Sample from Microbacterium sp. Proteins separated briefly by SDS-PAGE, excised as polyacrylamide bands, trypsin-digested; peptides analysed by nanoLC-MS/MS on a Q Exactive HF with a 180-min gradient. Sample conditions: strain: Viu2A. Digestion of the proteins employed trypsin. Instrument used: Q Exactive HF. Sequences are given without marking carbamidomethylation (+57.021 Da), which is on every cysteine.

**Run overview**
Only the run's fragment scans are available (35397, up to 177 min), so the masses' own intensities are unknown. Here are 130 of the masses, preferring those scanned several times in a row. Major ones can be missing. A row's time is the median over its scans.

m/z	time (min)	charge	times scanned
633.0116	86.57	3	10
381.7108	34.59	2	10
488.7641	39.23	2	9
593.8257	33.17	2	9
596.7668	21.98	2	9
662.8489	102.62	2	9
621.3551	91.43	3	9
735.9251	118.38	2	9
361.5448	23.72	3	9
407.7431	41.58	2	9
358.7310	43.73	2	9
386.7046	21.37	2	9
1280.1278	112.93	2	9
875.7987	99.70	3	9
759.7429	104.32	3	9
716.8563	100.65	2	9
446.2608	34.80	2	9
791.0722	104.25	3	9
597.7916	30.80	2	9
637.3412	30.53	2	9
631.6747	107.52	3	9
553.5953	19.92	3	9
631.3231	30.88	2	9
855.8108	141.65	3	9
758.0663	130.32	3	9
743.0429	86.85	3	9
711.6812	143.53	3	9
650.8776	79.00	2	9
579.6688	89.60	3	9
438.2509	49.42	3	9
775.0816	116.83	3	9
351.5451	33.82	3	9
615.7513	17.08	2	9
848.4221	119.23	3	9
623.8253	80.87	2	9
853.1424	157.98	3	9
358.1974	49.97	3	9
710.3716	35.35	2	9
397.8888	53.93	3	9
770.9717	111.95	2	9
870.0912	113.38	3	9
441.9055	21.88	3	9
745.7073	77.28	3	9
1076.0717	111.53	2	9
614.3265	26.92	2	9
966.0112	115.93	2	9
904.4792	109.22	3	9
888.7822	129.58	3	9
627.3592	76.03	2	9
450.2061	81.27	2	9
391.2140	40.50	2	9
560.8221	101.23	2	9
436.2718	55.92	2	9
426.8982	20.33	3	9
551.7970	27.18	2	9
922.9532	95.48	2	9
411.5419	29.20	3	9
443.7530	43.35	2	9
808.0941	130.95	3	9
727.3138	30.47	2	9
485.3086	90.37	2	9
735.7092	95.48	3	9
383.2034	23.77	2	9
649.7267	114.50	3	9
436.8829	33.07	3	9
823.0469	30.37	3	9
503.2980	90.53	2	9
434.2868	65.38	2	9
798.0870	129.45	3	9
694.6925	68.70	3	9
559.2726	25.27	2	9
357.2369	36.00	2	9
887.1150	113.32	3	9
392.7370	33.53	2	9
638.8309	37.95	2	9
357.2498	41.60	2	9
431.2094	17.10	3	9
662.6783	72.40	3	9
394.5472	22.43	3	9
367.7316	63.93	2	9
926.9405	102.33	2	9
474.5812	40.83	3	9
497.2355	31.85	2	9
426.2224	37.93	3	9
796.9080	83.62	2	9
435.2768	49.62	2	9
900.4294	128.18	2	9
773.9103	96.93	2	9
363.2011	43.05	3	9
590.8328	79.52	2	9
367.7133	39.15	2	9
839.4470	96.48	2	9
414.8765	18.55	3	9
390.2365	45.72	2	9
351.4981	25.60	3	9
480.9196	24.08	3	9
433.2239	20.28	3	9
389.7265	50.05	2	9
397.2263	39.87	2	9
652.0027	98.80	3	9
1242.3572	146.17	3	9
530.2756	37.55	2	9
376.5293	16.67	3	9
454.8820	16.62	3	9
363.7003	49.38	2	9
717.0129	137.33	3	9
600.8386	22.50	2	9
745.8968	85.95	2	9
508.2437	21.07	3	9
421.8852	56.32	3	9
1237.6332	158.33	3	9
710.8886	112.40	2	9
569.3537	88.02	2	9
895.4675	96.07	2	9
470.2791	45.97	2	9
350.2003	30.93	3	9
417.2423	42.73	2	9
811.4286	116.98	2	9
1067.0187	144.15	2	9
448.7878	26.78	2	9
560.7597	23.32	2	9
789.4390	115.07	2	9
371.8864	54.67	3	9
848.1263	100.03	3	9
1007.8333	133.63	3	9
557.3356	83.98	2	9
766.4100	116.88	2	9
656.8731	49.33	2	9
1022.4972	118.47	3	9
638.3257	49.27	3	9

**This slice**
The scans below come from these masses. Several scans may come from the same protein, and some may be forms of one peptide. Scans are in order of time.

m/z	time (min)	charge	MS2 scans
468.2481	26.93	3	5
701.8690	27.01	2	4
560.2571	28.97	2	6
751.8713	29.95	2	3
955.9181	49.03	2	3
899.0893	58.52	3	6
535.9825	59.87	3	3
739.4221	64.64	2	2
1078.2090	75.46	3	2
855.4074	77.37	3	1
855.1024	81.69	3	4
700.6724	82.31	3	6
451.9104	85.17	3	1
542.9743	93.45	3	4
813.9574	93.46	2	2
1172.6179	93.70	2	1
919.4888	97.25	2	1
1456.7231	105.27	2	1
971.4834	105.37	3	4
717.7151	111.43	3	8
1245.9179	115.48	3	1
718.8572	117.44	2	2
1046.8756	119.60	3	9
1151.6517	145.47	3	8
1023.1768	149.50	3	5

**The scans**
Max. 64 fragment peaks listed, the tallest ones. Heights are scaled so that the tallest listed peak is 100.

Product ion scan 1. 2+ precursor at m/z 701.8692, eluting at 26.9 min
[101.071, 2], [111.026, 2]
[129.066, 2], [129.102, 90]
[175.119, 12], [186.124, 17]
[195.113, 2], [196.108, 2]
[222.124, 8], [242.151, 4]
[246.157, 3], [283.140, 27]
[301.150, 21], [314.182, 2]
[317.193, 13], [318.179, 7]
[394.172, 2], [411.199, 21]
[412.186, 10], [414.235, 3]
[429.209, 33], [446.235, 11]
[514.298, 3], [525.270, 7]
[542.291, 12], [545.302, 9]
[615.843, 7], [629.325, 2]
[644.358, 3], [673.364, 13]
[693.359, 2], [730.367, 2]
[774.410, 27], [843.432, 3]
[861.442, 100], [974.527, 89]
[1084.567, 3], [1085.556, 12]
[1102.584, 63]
Likeliest peptide: DGKQLSTQVEAAR (99%)
Source protein: Sugar ABC transporter substrate-binding protein (xylF, A0A4Y4BA09, Microbacterium maritypicum)
Ion assignments:
101.071: imm Q
175.119: y1
186.124: int GK
242.151: int QL
246.157: y2
283.140: b3-H2O
301.150: b3
314.182: int GKQ
317.193: y3
411.199: b4-H2O
412.186: b4-NH3
429.209: b4
446.235: y4
514.298: a5
525.270: b5-NH3
542.291: b5
545.302: y5
615.843: y11^2
629.325: b6
644.358: y12^2
673.364: y6
693.359: prec-NH3^2
730.367: b7
774.410: y7
843.432: y8-H2O
861.442: y8
974.527: y9
1084.567: y10-H2O
1085.556: y10-NH3
1102.584: y10

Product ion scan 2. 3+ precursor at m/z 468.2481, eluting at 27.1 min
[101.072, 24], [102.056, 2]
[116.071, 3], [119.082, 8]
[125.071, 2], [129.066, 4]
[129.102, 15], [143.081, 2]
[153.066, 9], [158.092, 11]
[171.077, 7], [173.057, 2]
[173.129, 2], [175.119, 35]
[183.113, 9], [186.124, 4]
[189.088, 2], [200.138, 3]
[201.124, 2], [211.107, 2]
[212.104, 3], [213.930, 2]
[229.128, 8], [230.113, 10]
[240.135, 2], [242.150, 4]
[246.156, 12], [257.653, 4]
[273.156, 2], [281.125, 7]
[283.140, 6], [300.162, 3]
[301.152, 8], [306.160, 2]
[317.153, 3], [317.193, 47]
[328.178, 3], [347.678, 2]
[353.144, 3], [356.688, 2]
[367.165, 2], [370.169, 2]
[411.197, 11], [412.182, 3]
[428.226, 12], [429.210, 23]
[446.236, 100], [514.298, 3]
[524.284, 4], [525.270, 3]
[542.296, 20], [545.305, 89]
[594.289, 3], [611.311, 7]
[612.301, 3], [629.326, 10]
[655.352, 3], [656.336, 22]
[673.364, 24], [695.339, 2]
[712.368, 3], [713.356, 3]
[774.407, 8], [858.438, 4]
The same neutral mass as scan 1, in a different charge state and at about the same time. Shared peaks include scan 1's b6, y1, y2, y3, y4, y5, y6 and y7.
Likeliest peptide: DGKQLSTQVEAAR (99%)
Source protein: Sugar ABC transporter substrate-binding protein (xylF, A0A4Y4BA09, Microbacterium maritypicum)
Ion assignments:
101.072: imm Q
102.056: imm E
143.081: int AA
158.092: y1-NH3
171.077: int ST-H2O
173.057: b2
173.129: int LS-CO
175.119: y1
183.113: int LS-H2O
186.124: int GK
189.088: int ST
201.124: int LS
212.104: int TQ-H2O
229.128: y2-NH3
230.113: int TQ
242.150: int QL
246.156: y2
273.156: y5^2
283.140: b3-H2O
300.162: y3-NH3
301.152: b3
306.160: b6-H2O^2
317.193: y3
328.178: y6-H2O^2
356.688: b7-H2O^2
411.197: b4-H2O
412.182: b4-NH3
428.226: y4-H2O
429.210: b4
446.236: y4
514.298: a5
524.284: b5-H2O
525.270: b5-NH3
542.296: b5
545.305: y5
611.311: b6-H2O
612.301: b6-NH3
629.326: b6
655.352: y6-H2O
656.336: y6-NH3
673.364: y6
712.368: b7-H2O
713.356: b7-NH3
774.407: y7
858.438: b8

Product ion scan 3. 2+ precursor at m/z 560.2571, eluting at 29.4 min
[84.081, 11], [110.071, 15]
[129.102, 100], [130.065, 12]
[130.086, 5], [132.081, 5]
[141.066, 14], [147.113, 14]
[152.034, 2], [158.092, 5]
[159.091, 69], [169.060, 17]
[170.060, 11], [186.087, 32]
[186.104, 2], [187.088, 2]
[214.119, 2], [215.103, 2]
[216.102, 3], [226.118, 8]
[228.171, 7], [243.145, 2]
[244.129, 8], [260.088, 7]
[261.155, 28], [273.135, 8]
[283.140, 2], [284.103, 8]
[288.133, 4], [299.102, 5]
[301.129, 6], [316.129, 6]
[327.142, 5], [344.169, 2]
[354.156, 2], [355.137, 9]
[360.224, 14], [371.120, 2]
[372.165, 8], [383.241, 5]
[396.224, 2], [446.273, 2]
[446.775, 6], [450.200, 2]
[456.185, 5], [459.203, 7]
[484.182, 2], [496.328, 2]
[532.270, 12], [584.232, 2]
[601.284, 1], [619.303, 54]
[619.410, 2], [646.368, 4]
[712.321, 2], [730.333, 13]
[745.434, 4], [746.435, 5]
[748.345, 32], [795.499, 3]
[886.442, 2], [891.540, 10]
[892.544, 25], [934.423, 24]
Likeliest peptide: ANWESGDVNK (99%)
Source protein: F0F1 ATP synthase subunit alpha (atpA, A0ACD4B1R8, Microbacterium maritypicum)
Ion assignments:
84.081: imm K-NH3
129.102: y1-H2O
130.086: y1-NH3
147.113: y1
158.092: a2
159.091: imm W
169.060: b2-NH3
186.087: b2
214.119: int VN
215.103: int DV
243.145: y2-H2O
244.129: y2-NH3
260.088: int SGD
261.155: y2
273.135: int NW-CO
288.133: int WE-CO
301.129: int NW
316.129: int WE
344.169: a3
354.156: b3-H2O
355.137: b3-NH3
360.224: y3
372.165: b3
459.203: y8-NH3^2
484.182: b4-NH3
532.270: y5
619.303: y6
730.333: y7-H2O
748.345: y7
934.423: y8

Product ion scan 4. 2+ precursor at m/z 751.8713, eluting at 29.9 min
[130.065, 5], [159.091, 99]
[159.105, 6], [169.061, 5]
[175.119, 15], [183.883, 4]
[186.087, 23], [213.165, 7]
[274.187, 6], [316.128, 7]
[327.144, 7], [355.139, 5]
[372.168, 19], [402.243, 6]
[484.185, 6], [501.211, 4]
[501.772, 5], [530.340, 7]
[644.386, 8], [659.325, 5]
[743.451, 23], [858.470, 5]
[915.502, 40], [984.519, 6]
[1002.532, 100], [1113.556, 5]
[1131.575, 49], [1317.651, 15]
Relative to scan 3, the neutral mass is about 383.23 Da heavier. The peaks in common include scan 3's b2 and b3. Shifted by that mass: scan 3's y1 to 530.340 (y4 here), y2 to 644.386 (y5 here), y3 to 743.451 (y6 here), y5 to 915.502 (y8 here), y6 to 1002.532 (y9 here).
Likeliest peptide: ANWESGDVNKQVR (99%)
Source protein: F0F1 ATP synthase subunit alpha (atpA, A0ACD4B1R8, Microbacterium maritypicum)
Ion assignments:
159.091: imm W
169.061: b2-NH3
175.119: y1
186.087: b2
274.187: y2
316.128: int WE
355.139: b3-NH3
372.168: b3
402.243: y3
484.185: b4-NH3
501.211: b4
501.772: y9^2
530.340: y4
644.386: y5
659.325: y11^2
743.451: y6
858.470: y7
915.502: y8
984.519: y9-H2O
1002.532: y9
1113.556: y10-H2O
1131.575: y10
1317.651: y11

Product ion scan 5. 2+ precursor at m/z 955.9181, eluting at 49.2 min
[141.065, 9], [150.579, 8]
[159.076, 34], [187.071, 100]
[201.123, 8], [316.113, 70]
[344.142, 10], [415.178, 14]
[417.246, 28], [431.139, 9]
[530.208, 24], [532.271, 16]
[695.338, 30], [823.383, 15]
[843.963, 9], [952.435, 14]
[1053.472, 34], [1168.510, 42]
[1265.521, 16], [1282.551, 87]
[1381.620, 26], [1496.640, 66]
Likeliest peptide: GEEVDVNDTEQYDNGVK (99%)
Source protein: Sugar ABC transporter substrate-binding protein (xylF, A0A4Y4BA09, Microbacterium maritypicum)
Ion assignments:
159.076: a2
187.071: b2
316.113: b3
344.142: int EVD
415.178: b4
417.246: y4
530.208: b5
532.271: y5
695.338: y6
952.435: y8
1168.510: y10
1265.521: y11-NH3
1282.551: y11
1381.620: y12
1496.640: y13

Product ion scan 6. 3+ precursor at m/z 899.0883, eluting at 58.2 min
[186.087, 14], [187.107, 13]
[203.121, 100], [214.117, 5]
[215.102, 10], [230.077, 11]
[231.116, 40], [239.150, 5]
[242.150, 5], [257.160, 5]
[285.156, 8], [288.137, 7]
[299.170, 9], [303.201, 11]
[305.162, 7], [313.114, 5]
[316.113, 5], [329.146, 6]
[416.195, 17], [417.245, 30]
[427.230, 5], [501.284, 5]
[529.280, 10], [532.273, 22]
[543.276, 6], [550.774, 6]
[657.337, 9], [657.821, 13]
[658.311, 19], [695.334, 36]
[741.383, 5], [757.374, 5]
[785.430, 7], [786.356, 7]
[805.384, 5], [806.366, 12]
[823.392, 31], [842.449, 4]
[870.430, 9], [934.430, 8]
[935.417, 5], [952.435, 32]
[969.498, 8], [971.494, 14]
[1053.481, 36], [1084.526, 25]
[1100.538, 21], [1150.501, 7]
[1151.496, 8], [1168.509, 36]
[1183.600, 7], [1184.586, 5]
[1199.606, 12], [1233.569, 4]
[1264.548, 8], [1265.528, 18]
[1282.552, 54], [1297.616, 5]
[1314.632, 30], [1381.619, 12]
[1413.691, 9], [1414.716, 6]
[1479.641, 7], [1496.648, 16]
Relative to scan 5, the neutral mass is about 784.42 Da heavier. The peaks in common include scan 5's y4, y5, y6, y8, y10, y11, y12 and y13. Shifted by that mass: scan 5's b2 to 971.494 (b9 here), b3 to 1100.538 (b10 here), b4 to 1199.606 (b11 here), b5 to 1314.632 (b12 here).
Likeliest peptide: MVGQLQKGEEVDVNDTEQYDNGVK (99%)
Source protein: Sugar ABC transporter substrate-binding protein (xylF, A0A4Y4BA09, Microbacterium maritypicum)
Ion assignments:
186.087: int GQ
187.107: int VD-CO
203.121: a2
214.117: int VN
215.102: int VD
230.077: int ND
231.116: b2
242.150: int QL
257.160: int QK
285.156: int VGQ
288.137: b3
299.170: int GQL
303.201: y3
316.113: int GEE
329.146: int DVN
416.195: b4
417.245: y4
427.230: int GQLQ
501.284: a5
529.280: b5
532.273: y5
550.774: b10^2
657.337: b6
657.821: b12^2
695.334: y6
785.430: b7
805.384: y7-H2O
806.366: y7-NH3
823.392: y7
842.449: b8
934.430: y8-H2O
935.417: y8-NH3
952.435: y8
971.494: b9
1053.481: y9
1100.538: b10
1150.501: y10-H2O
1151.496: y10-H2O+i
1168.509: y10
1199.606: b11
1264.548: y11-H2O
1265.528: y11-NH3
1282.552: y11
1297.616: b12-NH3
1314.632: b12
1381.619: y12
1413.691: b13
1496.648: y13

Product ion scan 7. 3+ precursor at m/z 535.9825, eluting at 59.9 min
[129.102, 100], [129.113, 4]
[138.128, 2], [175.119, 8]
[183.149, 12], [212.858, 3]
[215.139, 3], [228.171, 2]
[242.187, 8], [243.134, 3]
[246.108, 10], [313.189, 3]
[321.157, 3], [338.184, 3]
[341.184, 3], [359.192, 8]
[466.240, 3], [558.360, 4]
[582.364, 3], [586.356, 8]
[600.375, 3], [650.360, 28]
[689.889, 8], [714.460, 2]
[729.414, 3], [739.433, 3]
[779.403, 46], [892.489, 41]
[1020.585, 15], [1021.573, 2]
Likeliest peptide: KVSGTLKLELAQYR (99%)
Source protein: F0F1 ATP synthase subunit alpha (atpA, A0ACD4B1R8, Microbacterium maritypicum)
Ion assignments:
129.113: imm R
175.119: y1
215.139: int TL
228.171: b2
242.187: int LK
243.134: int LE
246.108: int SGT
313.189: int LAQ
321.157: y2-NH3
338.184: y2
359.192: int SGTL
466.240: y3
558.360: a6
586.356: b6
650.360: y5
689.889: y12^2
714.460: b7
739.433: y13^2
779.403: y6
892.489: y7
1020.585: y8

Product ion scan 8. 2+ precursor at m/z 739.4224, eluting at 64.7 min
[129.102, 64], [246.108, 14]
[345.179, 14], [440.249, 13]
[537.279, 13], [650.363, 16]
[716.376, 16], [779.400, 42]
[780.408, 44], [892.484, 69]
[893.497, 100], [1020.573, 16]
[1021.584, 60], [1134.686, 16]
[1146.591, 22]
Compared with scan 7, this peptide measures about 128.10 Da lighter. Recurring here: that scan's y5, y6, y7 and y8.
Likeliest peptide: VSGTLKLELAQYR (99%)
Source protein: F0F1 ATP synthase subunit alpha (atpA, A0ACD4B1R8, Microbacterium maritypicum)
Ion assignments:
246.108: int SGT
345.179: b4
440.249: b5-H2O
537.279: y4
650.363: y5
779.400: y6
892.484: y7
1020.573: y8

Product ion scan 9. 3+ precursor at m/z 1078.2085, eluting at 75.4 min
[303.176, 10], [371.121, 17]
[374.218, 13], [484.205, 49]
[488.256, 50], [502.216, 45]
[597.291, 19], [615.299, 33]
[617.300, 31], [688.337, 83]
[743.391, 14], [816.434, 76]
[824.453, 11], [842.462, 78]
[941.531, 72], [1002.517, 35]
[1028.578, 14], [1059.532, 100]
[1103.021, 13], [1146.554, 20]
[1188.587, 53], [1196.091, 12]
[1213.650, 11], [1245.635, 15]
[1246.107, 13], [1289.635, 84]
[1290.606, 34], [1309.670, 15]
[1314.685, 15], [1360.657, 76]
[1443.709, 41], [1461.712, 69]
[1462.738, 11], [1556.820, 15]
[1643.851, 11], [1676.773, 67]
Likeliest peptide: IDDGTLKVVSGQTEISQTATEGWKAENAQR (99%)
Source protein: Sugar ABC transporter substrate-binding protein (xylF, A0A4Y4BA09, Microbacterium maritypicum)
Ion assignments:
303.176: y2
374.218: y3
484.205: b5-H2O
488.256: y4
502.216: b5
597.291: b6-H2O
615.299: b6
617.300: y5
688.337: y6
743.391: b7
816.434: y7
824.453: b8-H2O
842.462: b8
941.531: b9
1002.517: y8
1028.578: b10
1059.532: y9
1103.021: y20^2
1146.554: y21^2
1188.587: y10
1196.091: y22^2
1213.650: b12
1245.635: y23^2
1289.635: y11
1309.670: y24^2
1314.685: b13
1360.657: y12
1443.709: b14
1461.712: y13
1556.820: b15
1643.851: b16
1676.773: y15

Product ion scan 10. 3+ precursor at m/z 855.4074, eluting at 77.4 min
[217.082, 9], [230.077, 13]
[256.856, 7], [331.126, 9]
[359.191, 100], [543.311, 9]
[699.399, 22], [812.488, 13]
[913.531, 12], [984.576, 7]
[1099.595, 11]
Likeliest peptide: GGDTGSGSGDEAKGFAADATIGVALPDK (90%)
Source protein: Sugar ABC transporter substrate-binding protein (xylF, A0A4Y4BA09, Microbacterium maritypicum)
Ion assignments:
217.082: int DT
230.077: b3
331.126: b4
359.191: y3
543.311: y5
699.399: y7
812.488: y8
913.531: y9
984.576: y10
1099.595: y11

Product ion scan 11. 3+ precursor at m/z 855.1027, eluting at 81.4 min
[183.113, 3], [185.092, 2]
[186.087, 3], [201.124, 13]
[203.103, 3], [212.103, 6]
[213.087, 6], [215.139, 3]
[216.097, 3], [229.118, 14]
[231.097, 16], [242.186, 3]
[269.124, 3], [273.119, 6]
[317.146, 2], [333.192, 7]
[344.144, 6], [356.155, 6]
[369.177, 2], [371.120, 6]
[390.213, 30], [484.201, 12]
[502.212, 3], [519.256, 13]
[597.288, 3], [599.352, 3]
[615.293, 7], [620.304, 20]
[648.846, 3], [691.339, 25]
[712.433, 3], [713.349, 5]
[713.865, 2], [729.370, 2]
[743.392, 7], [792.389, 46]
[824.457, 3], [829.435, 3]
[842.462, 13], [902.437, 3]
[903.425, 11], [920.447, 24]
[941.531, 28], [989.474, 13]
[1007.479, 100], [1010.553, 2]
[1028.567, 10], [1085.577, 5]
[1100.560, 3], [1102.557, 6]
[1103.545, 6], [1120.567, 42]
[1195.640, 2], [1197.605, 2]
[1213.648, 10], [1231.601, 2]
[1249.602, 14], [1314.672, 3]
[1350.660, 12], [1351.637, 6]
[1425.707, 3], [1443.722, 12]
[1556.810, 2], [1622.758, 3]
Relative to scan 9, this peptide measures about 669.32 Da lighter. Recurring here: scan 9's b7, b8, b9, b10, b12, b13, b14 and b15. Moved by the same mass: scan 9's y8 to 333.192 (y2 here), y9 to 390.213 (y3 here), y10 to 519.256 (y4 here), y11 to 620.304 (y5 here), y12 to 691.339 (y6 here).
Likeliest peptide: IDDGTLKVVSGQTEISQTATEGWK (99%)
Source protein: Sugar ABC transporter substrate-binding protein (xylF, A0A4Y4BA09, Microbacterium maritypicum)
Ion assignments:
186.087: int GQ
201.124: a2
203.103: int TE-CO
213.087: int TE-H2O
215.139: int TL
216.097: int SQ
229.118: b2
231.097: int TE
242.186: int LK
273.119: int SGQ
317.146: int SQT
333.192: y2
344.144: b3
390.213: y3
484.201: b5-H2O
502.212: b5
519.256: y4
597.288: b6-H2O
615.293: b6
620.304: y5
648.846: b13-H2O^2
691.339: y6
713.865: b14-NH3^2
743.392: b7
792.389: y7
824.457: b8-H2O
842.462: b8
902.437: y8-H2O
903.425: y8-NH3
920.447: y8
941.531: b9
989.474: y9-H2O
1007.479: y9
1010.553: b10-H2O
1028.567: b10
1085.577: b11
1102.557: y10-H2O
1103.545: y10-NH3
1120.567: y10
1195.640: b12-H2O
1213.648: b12
1231.601: y11-H2O
1249.602: y11
1314.672: b13
1350.660: y12
1425.707: b14-H2O
1443.722: b14
1556.810: b15
1622.758: y15

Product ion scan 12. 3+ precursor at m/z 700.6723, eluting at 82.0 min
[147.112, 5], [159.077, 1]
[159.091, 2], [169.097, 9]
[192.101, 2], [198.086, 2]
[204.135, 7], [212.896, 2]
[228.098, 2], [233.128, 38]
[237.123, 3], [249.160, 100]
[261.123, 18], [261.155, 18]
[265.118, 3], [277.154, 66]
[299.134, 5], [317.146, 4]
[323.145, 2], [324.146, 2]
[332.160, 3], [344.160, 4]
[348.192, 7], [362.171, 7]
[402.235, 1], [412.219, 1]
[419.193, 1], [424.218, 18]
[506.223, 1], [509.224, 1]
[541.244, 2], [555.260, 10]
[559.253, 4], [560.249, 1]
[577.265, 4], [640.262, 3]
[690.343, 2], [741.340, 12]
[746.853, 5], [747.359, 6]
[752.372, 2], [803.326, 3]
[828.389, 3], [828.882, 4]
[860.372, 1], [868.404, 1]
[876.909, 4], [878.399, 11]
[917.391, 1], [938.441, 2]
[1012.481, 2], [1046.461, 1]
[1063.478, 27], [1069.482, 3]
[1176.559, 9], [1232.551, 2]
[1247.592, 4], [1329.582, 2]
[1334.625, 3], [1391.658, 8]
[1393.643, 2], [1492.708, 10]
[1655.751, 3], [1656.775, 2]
Likeliest peptide: YLAPYTGSAIGQHWMYGGK (99%)
Source protein: F0F1 ATP synthase subunit alpha (atpA, A0ACD4B1R8, Microbacterium maritypicum)
Ion assignments:
147.112: y1
159.077: int TG
159.091: imm W
169.097: int AP
204.135: y2
233.128: int PY-CO
237.123: int YT-CO
249.160: a2
261.123: int PY
261.155: y3
265.118: int YT
277.154: b2
317.146: int TGSA
323.145: int GQH
324.146: int HW
332.160: int APY
344.160: int PYT-H2O
348.192: b3
362.171: int PYT
419.193: int PYTG
424.218: y4
506.223: int PYTGS
509.224: int GQHW
555.260: y5
577.265: int PYTGSA
741.340: y6
746.853: y14^2
747.359: y14^2+i
828.389: y15^2
868.404: y16-NH3^2
876.909: y16^2
878.399: y7
1046.461: y9-NH3
1063.478: y9
1176.559: y10
1247.592: y11
1334.625: y12
1391.658: y13
1492.708: y14
1655.751: y15

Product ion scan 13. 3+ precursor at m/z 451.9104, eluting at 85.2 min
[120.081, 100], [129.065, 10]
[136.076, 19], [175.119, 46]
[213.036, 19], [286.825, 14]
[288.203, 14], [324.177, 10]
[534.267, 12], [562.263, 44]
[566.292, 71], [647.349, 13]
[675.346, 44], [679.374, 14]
Likeliest peptide: FERELLDYLR (99%)
Source protein: F0F1 ATP synthase subunit alpha (atpA, A0ACD4B1R8, Microbacterium maritypicum)
Ion assignments:
120.081: imm F
136.076: imm Y
175.119: y1
288.203: y2
534.267: a4
562.263: b4
566.292: y4
647.349: a5
675.346: b5
679.374: y5

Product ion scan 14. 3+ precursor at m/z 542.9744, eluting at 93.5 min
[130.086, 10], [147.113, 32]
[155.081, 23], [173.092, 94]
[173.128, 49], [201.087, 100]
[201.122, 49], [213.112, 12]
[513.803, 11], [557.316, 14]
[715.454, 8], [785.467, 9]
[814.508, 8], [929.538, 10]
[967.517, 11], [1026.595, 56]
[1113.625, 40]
Likeliest peptide: AELSISPDVIRDALK (99%)
Source protein: F0F1 ATP synthase subunit alpha (atpA, A0ACD4B1R8, Microbacterium maritypicum)
Ion assignments:
130.086: y1-NH3
147.113: y1
173.092: a2
173.128: int LS-CO
201.087: b2
201.122: int LS
513.803: y9^2
557.316: y10^2
715.454: y6
814.508: y7
929.538: y8
1026.595: y9
1113.625: y10

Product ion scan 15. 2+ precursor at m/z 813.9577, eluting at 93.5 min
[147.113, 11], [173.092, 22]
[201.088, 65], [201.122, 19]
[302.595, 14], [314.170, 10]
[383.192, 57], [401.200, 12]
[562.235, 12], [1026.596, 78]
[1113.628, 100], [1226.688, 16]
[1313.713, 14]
The same neutral mass as scan 14, at another charge and at about the same time. Recurring here: scan 14's b2, y1, y9 and y10.
Likeliest peptide: AELSISPDVIRDALK (90%)
Source protein: F0F1 ATP synthase subunit alpha (atpA, A0ACD4B1R8, Microbacterium maritypicum)
Ion assignments:
147.113: y1
173.092: a2
201.088: b2
201.122: int LS
314.170: b3
383.192: b4-H2O
401.200: b4
1026.596: y9
1113.628: y10

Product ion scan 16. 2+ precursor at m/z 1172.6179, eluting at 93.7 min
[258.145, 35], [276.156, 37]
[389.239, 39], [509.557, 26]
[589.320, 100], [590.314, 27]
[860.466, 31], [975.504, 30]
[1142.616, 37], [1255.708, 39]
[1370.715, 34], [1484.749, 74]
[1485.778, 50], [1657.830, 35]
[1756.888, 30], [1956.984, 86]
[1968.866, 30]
Likeliest peptide: VLETLRDTNVLDDATVAELEK (90%)
Source protein: F0F1 ATP synthase subunit alpha (atpA, A0ACD4B1R8, Microbacterium maritypicum)
Ion assignments:
258.145: y2-H2O
276.156: y2
389.239: y3
589.320: y5
860.466: y8
975.504: y9
1484.749: b13

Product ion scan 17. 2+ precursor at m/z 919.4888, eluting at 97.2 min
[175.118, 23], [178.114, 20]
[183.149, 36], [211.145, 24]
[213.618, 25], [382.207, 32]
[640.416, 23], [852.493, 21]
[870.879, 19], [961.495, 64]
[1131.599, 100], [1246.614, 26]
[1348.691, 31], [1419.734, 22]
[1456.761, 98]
Likeliest peptide: PLGNPIDGLGAIETESVR (90%)
Source protein: F0F1 ATP synthase subunit alpha (atpA, A0ACD4B1R8, Microbacterium maritypicum)
Ion assignments:
175.118: y1
183.149: a2
211.145: b2
382.207: b4
961.495: y9
1131.599: y11
1246.614: y12
1348.691: b14
1456.761: y14

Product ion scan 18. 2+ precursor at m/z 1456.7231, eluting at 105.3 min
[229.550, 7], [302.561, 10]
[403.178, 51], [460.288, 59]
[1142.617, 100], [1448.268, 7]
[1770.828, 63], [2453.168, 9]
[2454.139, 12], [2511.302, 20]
Likeliest peptide: RMDSILTSTYGSETLDGVLSPNDTLAR (60%); alternatively none of these (40%)
Source protein: Sugar ABC transporter substrate-binding protein (xylF, A0A4Y4BA09, Microbacterium maritypicum), if the peptide is right
Ion assignments:
403.178: b3
460.288: y4
1142.617: y11
1770.828: b16
2453.168: b23

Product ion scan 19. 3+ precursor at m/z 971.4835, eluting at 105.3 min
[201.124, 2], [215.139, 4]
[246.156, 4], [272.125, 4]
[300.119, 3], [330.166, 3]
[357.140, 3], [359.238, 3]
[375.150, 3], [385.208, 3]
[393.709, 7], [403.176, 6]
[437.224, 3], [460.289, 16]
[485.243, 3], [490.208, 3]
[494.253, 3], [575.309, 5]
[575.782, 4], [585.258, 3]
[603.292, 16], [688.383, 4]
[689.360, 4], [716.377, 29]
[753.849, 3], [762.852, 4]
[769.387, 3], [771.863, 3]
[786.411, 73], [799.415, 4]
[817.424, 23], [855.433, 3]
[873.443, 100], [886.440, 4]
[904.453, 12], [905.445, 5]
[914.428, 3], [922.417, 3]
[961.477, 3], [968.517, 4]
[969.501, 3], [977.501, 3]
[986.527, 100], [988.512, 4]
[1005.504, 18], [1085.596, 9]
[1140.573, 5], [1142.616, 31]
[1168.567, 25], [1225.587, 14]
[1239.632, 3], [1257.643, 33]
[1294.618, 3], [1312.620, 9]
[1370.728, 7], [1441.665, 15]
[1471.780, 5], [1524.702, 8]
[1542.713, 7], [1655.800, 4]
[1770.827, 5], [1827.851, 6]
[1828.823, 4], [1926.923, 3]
Likeliest peptide: RMDSILTSTYGSETLDGVLSPNDTLAR (99%)
Source protein: Sugar ABC transporter substrate-binding protein (xylF, A0A4Y4BA09, Microbacterium maritypicum)
Ion assignments:
201.124: int SI
215.139: int LT
246.156: y2
272.125: int DGV
330.166: int TLD
359.238: y3
375.150: int GSET
385.208: int LDGV
393.709: y7^2
403.176: b3
437.224: y8^2
460.289: y4
490.208: b4
494.253: b9-H2O^2
575.782: b10-H2O^2
603.292: b5
688.383: a6
689.360: y6
716.377: b6
762.852: b14-H2O^2
769.387: y7-NH3
771.863: b14^2
786.411: y7
799.415: b7-H2O
817.424: b7
855.433: y8-H2O
873.443: y8
886.440: b8-H2O
904.453: b8
914.428: b17^2
968.517: y9-H2O
969.501: y9-NH3
986.527: y9
1005.504: b9
1085.596: y10
1140.573: a10
1142.616: y11
1168.567: b10
1225.587: b11
1239.632: y12-H2O
1257.643: y12
1294.618: b12-H2O
1312.620: b12
1370.728: y13
1441.665: b13
1471.780: y14
1524.702: b14-H2O
1542.713: b14
1655.800: b15
1770.827: b16
1827.851: b17
1926.923: b18

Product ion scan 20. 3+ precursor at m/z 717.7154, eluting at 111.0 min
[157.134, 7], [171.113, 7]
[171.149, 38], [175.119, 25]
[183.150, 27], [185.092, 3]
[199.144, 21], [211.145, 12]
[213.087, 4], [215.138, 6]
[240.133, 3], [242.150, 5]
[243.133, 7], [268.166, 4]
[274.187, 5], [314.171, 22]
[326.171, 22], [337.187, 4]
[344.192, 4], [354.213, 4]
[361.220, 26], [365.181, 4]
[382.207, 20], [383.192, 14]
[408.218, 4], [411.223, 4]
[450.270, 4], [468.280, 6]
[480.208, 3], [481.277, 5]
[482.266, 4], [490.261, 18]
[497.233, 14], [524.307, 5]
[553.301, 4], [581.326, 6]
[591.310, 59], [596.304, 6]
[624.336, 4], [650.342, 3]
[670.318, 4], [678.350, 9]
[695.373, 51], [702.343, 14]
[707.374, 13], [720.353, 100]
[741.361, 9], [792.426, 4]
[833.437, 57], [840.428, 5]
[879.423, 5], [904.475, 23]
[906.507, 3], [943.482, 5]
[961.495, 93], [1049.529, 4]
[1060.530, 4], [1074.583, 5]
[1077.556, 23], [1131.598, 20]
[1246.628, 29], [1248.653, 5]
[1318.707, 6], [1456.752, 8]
Relative to scan 17, the neutral mass is about 313.16 Da heavier. Recurring here: scan 17's y1, y9, y11, y12 and y14. Shifted by that mass: scan 17's b2 to 524.307 (b5 here), b4 to 695.373 (b7 here).
Likeliest peptide: VVDPLGNPIDGLGAIETESVR (99%)
Source protein: F0F1 ATP synthase subunit alpha (atpA, A0ACD4B1R8, Microbacterium maritypicum)
Ion assignments:
171.113: int LG
171.149: a2
175.119: y1
183.150: int PL-CO
185.092: int DP-CO
199.144: b2
211.145: int PL
213.087: int DP
215.138: int IE-CO
242.150: int LGA
243.133: int IE
268.166: int PLG
274.187: y2
314.171: b3
326.171: int DPL
344.192: y3-NH3
361.220: y3
382.207: int PLGN
383.192: int DPLG
408.218: y7-H2O^2
411.223: b4
490.261: y4
524.307: b5
553.301: int PIDGLG
581.326: b6
591.310: y5
678.350: b7-NH3
695.373: b7
702.343: y6-H2O
720.353: y6
792.426: b8
833.437: y7
904.475: y8
943.482: y9-H2O
961.495: y9
1060.530: b11-NH3
1074.583: y10
1077.556: b11
1131.598: y11
1246.628: y12
1318.707: b14
1456.752: y14

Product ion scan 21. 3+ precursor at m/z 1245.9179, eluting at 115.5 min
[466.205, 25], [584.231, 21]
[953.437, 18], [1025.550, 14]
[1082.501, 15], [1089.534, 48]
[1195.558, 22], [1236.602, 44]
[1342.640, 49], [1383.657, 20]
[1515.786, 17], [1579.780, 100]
Likeliest peptide: AGHEAPYNIELFSGSPDDANAPVFFN[Deamidated]GAM[Oxidation]DVLQPK (70%); alternatively none of these (30%)
Source protein: Sugar ABC transporter substrate-binding protein (xylF, A0A4Y4BA09, Microbacterium maritypicum), if the peptide is right
Ion assignments:
466.205: b5
584.231: int PDDANA
953.437: b9
1082.501: b10
1089.534: y10
1195.558: b11
1236.602: y11
1342.640: b12
1383.657: y12
1515.786: y14-CH4SO
1579.780: y14

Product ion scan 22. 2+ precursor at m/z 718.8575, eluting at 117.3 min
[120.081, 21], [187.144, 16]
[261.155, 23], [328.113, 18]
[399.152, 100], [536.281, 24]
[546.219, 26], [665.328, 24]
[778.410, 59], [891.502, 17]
Likeliest peptide: [Gln->pyro-Glu]-QTDAFILEFQGGK (99%)
Source protein: F0F1 ATP synthase subunit alpha (atpA, A0ACD4B1R8, Microbacterium maritypicum)
Ion assignments:
120.081: imm F
261.155: y3
328.113: b3
399.152: b4
536.281: y5
546.219: b5
665.328: y6
778.410: y7
891.502: y8

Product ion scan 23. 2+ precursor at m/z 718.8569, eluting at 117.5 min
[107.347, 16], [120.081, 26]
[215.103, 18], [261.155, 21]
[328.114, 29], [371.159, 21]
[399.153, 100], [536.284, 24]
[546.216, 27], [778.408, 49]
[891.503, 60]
Same precursor as scan 22 and at about the same time. Shared peaks include scan 22's b3, b4, b5, y3, y5, y7 and y8.
Likeliest peptide: [Gln->pyro-Glu]-QTDAFILEFQGGK (99%)
Source protein: F0F1 ATP synthase subunit alpha (atpA, A0ACD4B1R8, Microbacterium maritypicum)
Ion assignments:
120.081: imm F
261.155: y3
328.114: b3
371.159: a4
399.153: b4
536.284: y5
546.216: b5
778.408: y7
891.503: y8

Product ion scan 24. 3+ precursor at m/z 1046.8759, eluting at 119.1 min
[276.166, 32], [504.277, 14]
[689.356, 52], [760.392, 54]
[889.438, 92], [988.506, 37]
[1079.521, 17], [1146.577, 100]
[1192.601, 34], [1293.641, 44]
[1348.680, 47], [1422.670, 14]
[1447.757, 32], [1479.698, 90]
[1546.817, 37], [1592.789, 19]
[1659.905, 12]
Likeliest peptide: GLAQSLNEHEIGVVVLGEFTGVEAGQEVTR (98%)
Source protein: F0F1 ATP synthase subunit alpha (atpA, A0ACD4B1R8, Microbacterium maritypicum)
Ion assignments:
276.166: y2
504.277: y4
689.356: y6
760.392: y7
889.438: y8
988.506: y9
1079.521: b10
1146.577: y11
1192.601: b11
1293.641: y12
1348.680: b13
1422.670: y13
1447.757: b14
1479.698: y14
1546.817: b15
1592.789: y15
1659.905: b16

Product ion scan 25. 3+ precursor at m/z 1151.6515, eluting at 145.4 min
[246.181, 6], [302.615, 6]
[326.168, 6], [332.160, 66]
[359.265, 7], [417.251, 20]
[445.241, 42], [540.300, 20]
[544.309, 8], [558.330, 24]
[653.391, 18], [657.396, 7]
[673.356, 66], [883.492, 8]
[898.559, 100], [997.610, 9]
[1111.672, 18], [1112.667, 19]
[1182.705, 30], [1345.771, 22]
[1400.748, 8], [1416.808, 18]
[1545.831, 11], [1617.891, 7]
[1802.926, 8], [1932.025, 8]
Likeliest peptide: VVPAYLLDPIIVTKENAAEAYANVPSLLEIVK (90%)
Source protein: Sugar ABC transporter substrate-binding protein (xylF, A0A4Y4BA09, Microbacterium maritypicum)
Ion assignments:
246.181: y2
326.168: int LDP
332.160: int PAY
359.265: y3
445.241: int PAYL
540.300: int PSLLE
558.330: int PAYLL
653.391: int PSLLEI
673.356: int PAYLLD
898.559: y8
1111.672: y10
1112.667: y10+i
1182.705: y11
1345.771: y12
1416.808: y13

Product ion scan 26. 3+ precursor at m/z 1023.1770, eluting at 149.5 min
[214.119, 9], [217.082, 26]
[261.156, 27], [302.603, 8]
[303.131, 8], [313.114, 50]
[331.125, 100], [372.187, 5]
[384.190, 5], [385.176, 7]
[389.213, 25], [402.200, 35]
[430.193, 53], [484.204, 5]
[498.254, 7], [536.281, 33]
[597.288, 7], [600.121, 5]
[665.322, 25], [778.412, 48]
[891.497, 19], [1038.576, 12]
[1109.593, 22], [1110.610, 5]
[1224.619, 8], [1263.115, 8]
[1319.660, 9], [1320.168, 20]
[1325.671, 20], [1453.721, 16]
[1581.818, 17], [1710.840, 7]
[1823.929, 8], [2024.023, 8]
Relative to scan 22, this peptide measures about 1630.81 Da heavier. Shared peaks include that scan's y3, y5, y6, y7 and y8.
Likeliest peptide: DTNVLDDATVAELEKQTDAFILEFQGGK (99%)
Source protein: F0F1 ATP synthase subunit alpha (atpA, A0ACD4B1R8, Microbacterium maritypicum)
Ion assignments:
214.119: int NV
217.082: b2
261.156: y3
303.131: a3
313.114: b3-H2O
331.125: b3
372.187: y4-NH3
389.213: y4
430.193: b4
536.281: y5
665.322: y6
778.412: y7
891.497: y8
1109.593: y10
1224.619: y11
1263.115: y23^2
1319.660: y24^2
1320.168: y24^2+i
1325.671: y12
1453.721: y13
1581.818: y14
1710.840: y15
1823.929: y16
2024.023: y18

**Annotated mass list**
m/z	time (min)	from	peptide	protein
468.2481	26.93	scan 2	DGKQLSTQVEAAR	xylF
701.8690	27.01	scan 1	DGKQLSTQVEAAR	xylF
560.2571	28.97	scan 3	ANWESGDVNK	atpA
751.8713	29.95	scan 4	ANWESGDVNKQVR	atpA
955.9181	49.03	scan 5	GEEVDVNDTEQYDNGVK	xylF
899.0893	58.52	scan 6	MVGQLQKGEEVDVNDTEQYDNGVK	xylF
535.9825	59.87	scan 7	KVSGTLKLELAQYR	atpA
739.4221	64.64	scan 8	VSGTLKLELAQYR	atpA
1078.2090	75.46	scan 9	IDDGTLKVVSGQTEISQTATEGWKAENAQR	xylF
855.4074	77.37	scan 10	GGDTGSGSGDEAKGFAADATIGVALPDK	xylF
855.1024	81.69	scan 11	IDDGTLKVVSGQTEISQTATEGWK	xylF
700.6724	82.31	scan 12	YLAPYTGSAIGQHWMYGGK	atpA
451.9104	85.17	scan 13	FERELLDYLR	atpA
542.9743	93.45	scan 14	AELSISPDVIRDALK	atpA
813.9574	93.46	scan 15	AELSISPDVIRDALK	atpA
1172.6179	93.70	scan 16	VLETLRDTNVLDDATVAELEK	atpA
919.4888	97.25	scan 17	PLGNPIDGLGAIETESVR	atpA
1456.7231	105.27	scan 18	RMDSILTSTYGSETLDGVLSPNDTLAR (uncertain)	xylF, if the peptide is right
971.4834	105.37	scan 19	RMDSILTSTYGSETLDGVLSPNDTLAR	xylF
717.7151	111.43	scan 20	VVDPLGNPIDGLGAIETESVR	atpA
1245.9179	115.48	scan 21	AGHEAPYNIELFSGSPDDANAPVFFN[Deamidated]GAM[Oxidation]DVLQPK (uncertain)	xylF, if the peptide is right
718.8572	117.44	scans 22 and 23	[Gln->pyro-Glu]-QTDAFILEFQGGK	atpA
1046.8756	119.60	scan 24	GLAQSLNEHEIGVVVLGEFTGVEAGQEVTR	atpA
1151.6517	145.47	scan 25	VVPAYLLDPIIVTKENAAEAYANVPSLLEIVK	xylF
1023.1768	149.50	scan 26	DTNVLDDATVAELEKQTDAFILEFQGGK	atpA

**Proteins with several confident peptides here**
- Scans 1, 2, 5, 6, 9, 10, 11, 19 and 25: 8 peptides of Sugar ABC transporter substrate-binding protein (xylF, A0A4Y4BA09, Microbacterium maritypicum). These scans cover residues 27-54, 112-124, 205-261 and 313-368 of its 371 residues. Scans 18 and 21 may belong here too.
- Scans 3, 4, 7, 8, 12, 13, 14, 15, 16, 17, 20, 22, 23, 24 and 26: 13 peptides of F0F1 ATP synthase subunit alpha (atpA, A0ACD4B1R8, Microbacterium maritypicum). These scans cover residues 2-16, 65-94, 111-131, 192-204, 248-266, 389-402, 468-477 and 482-515 of its 546 residues.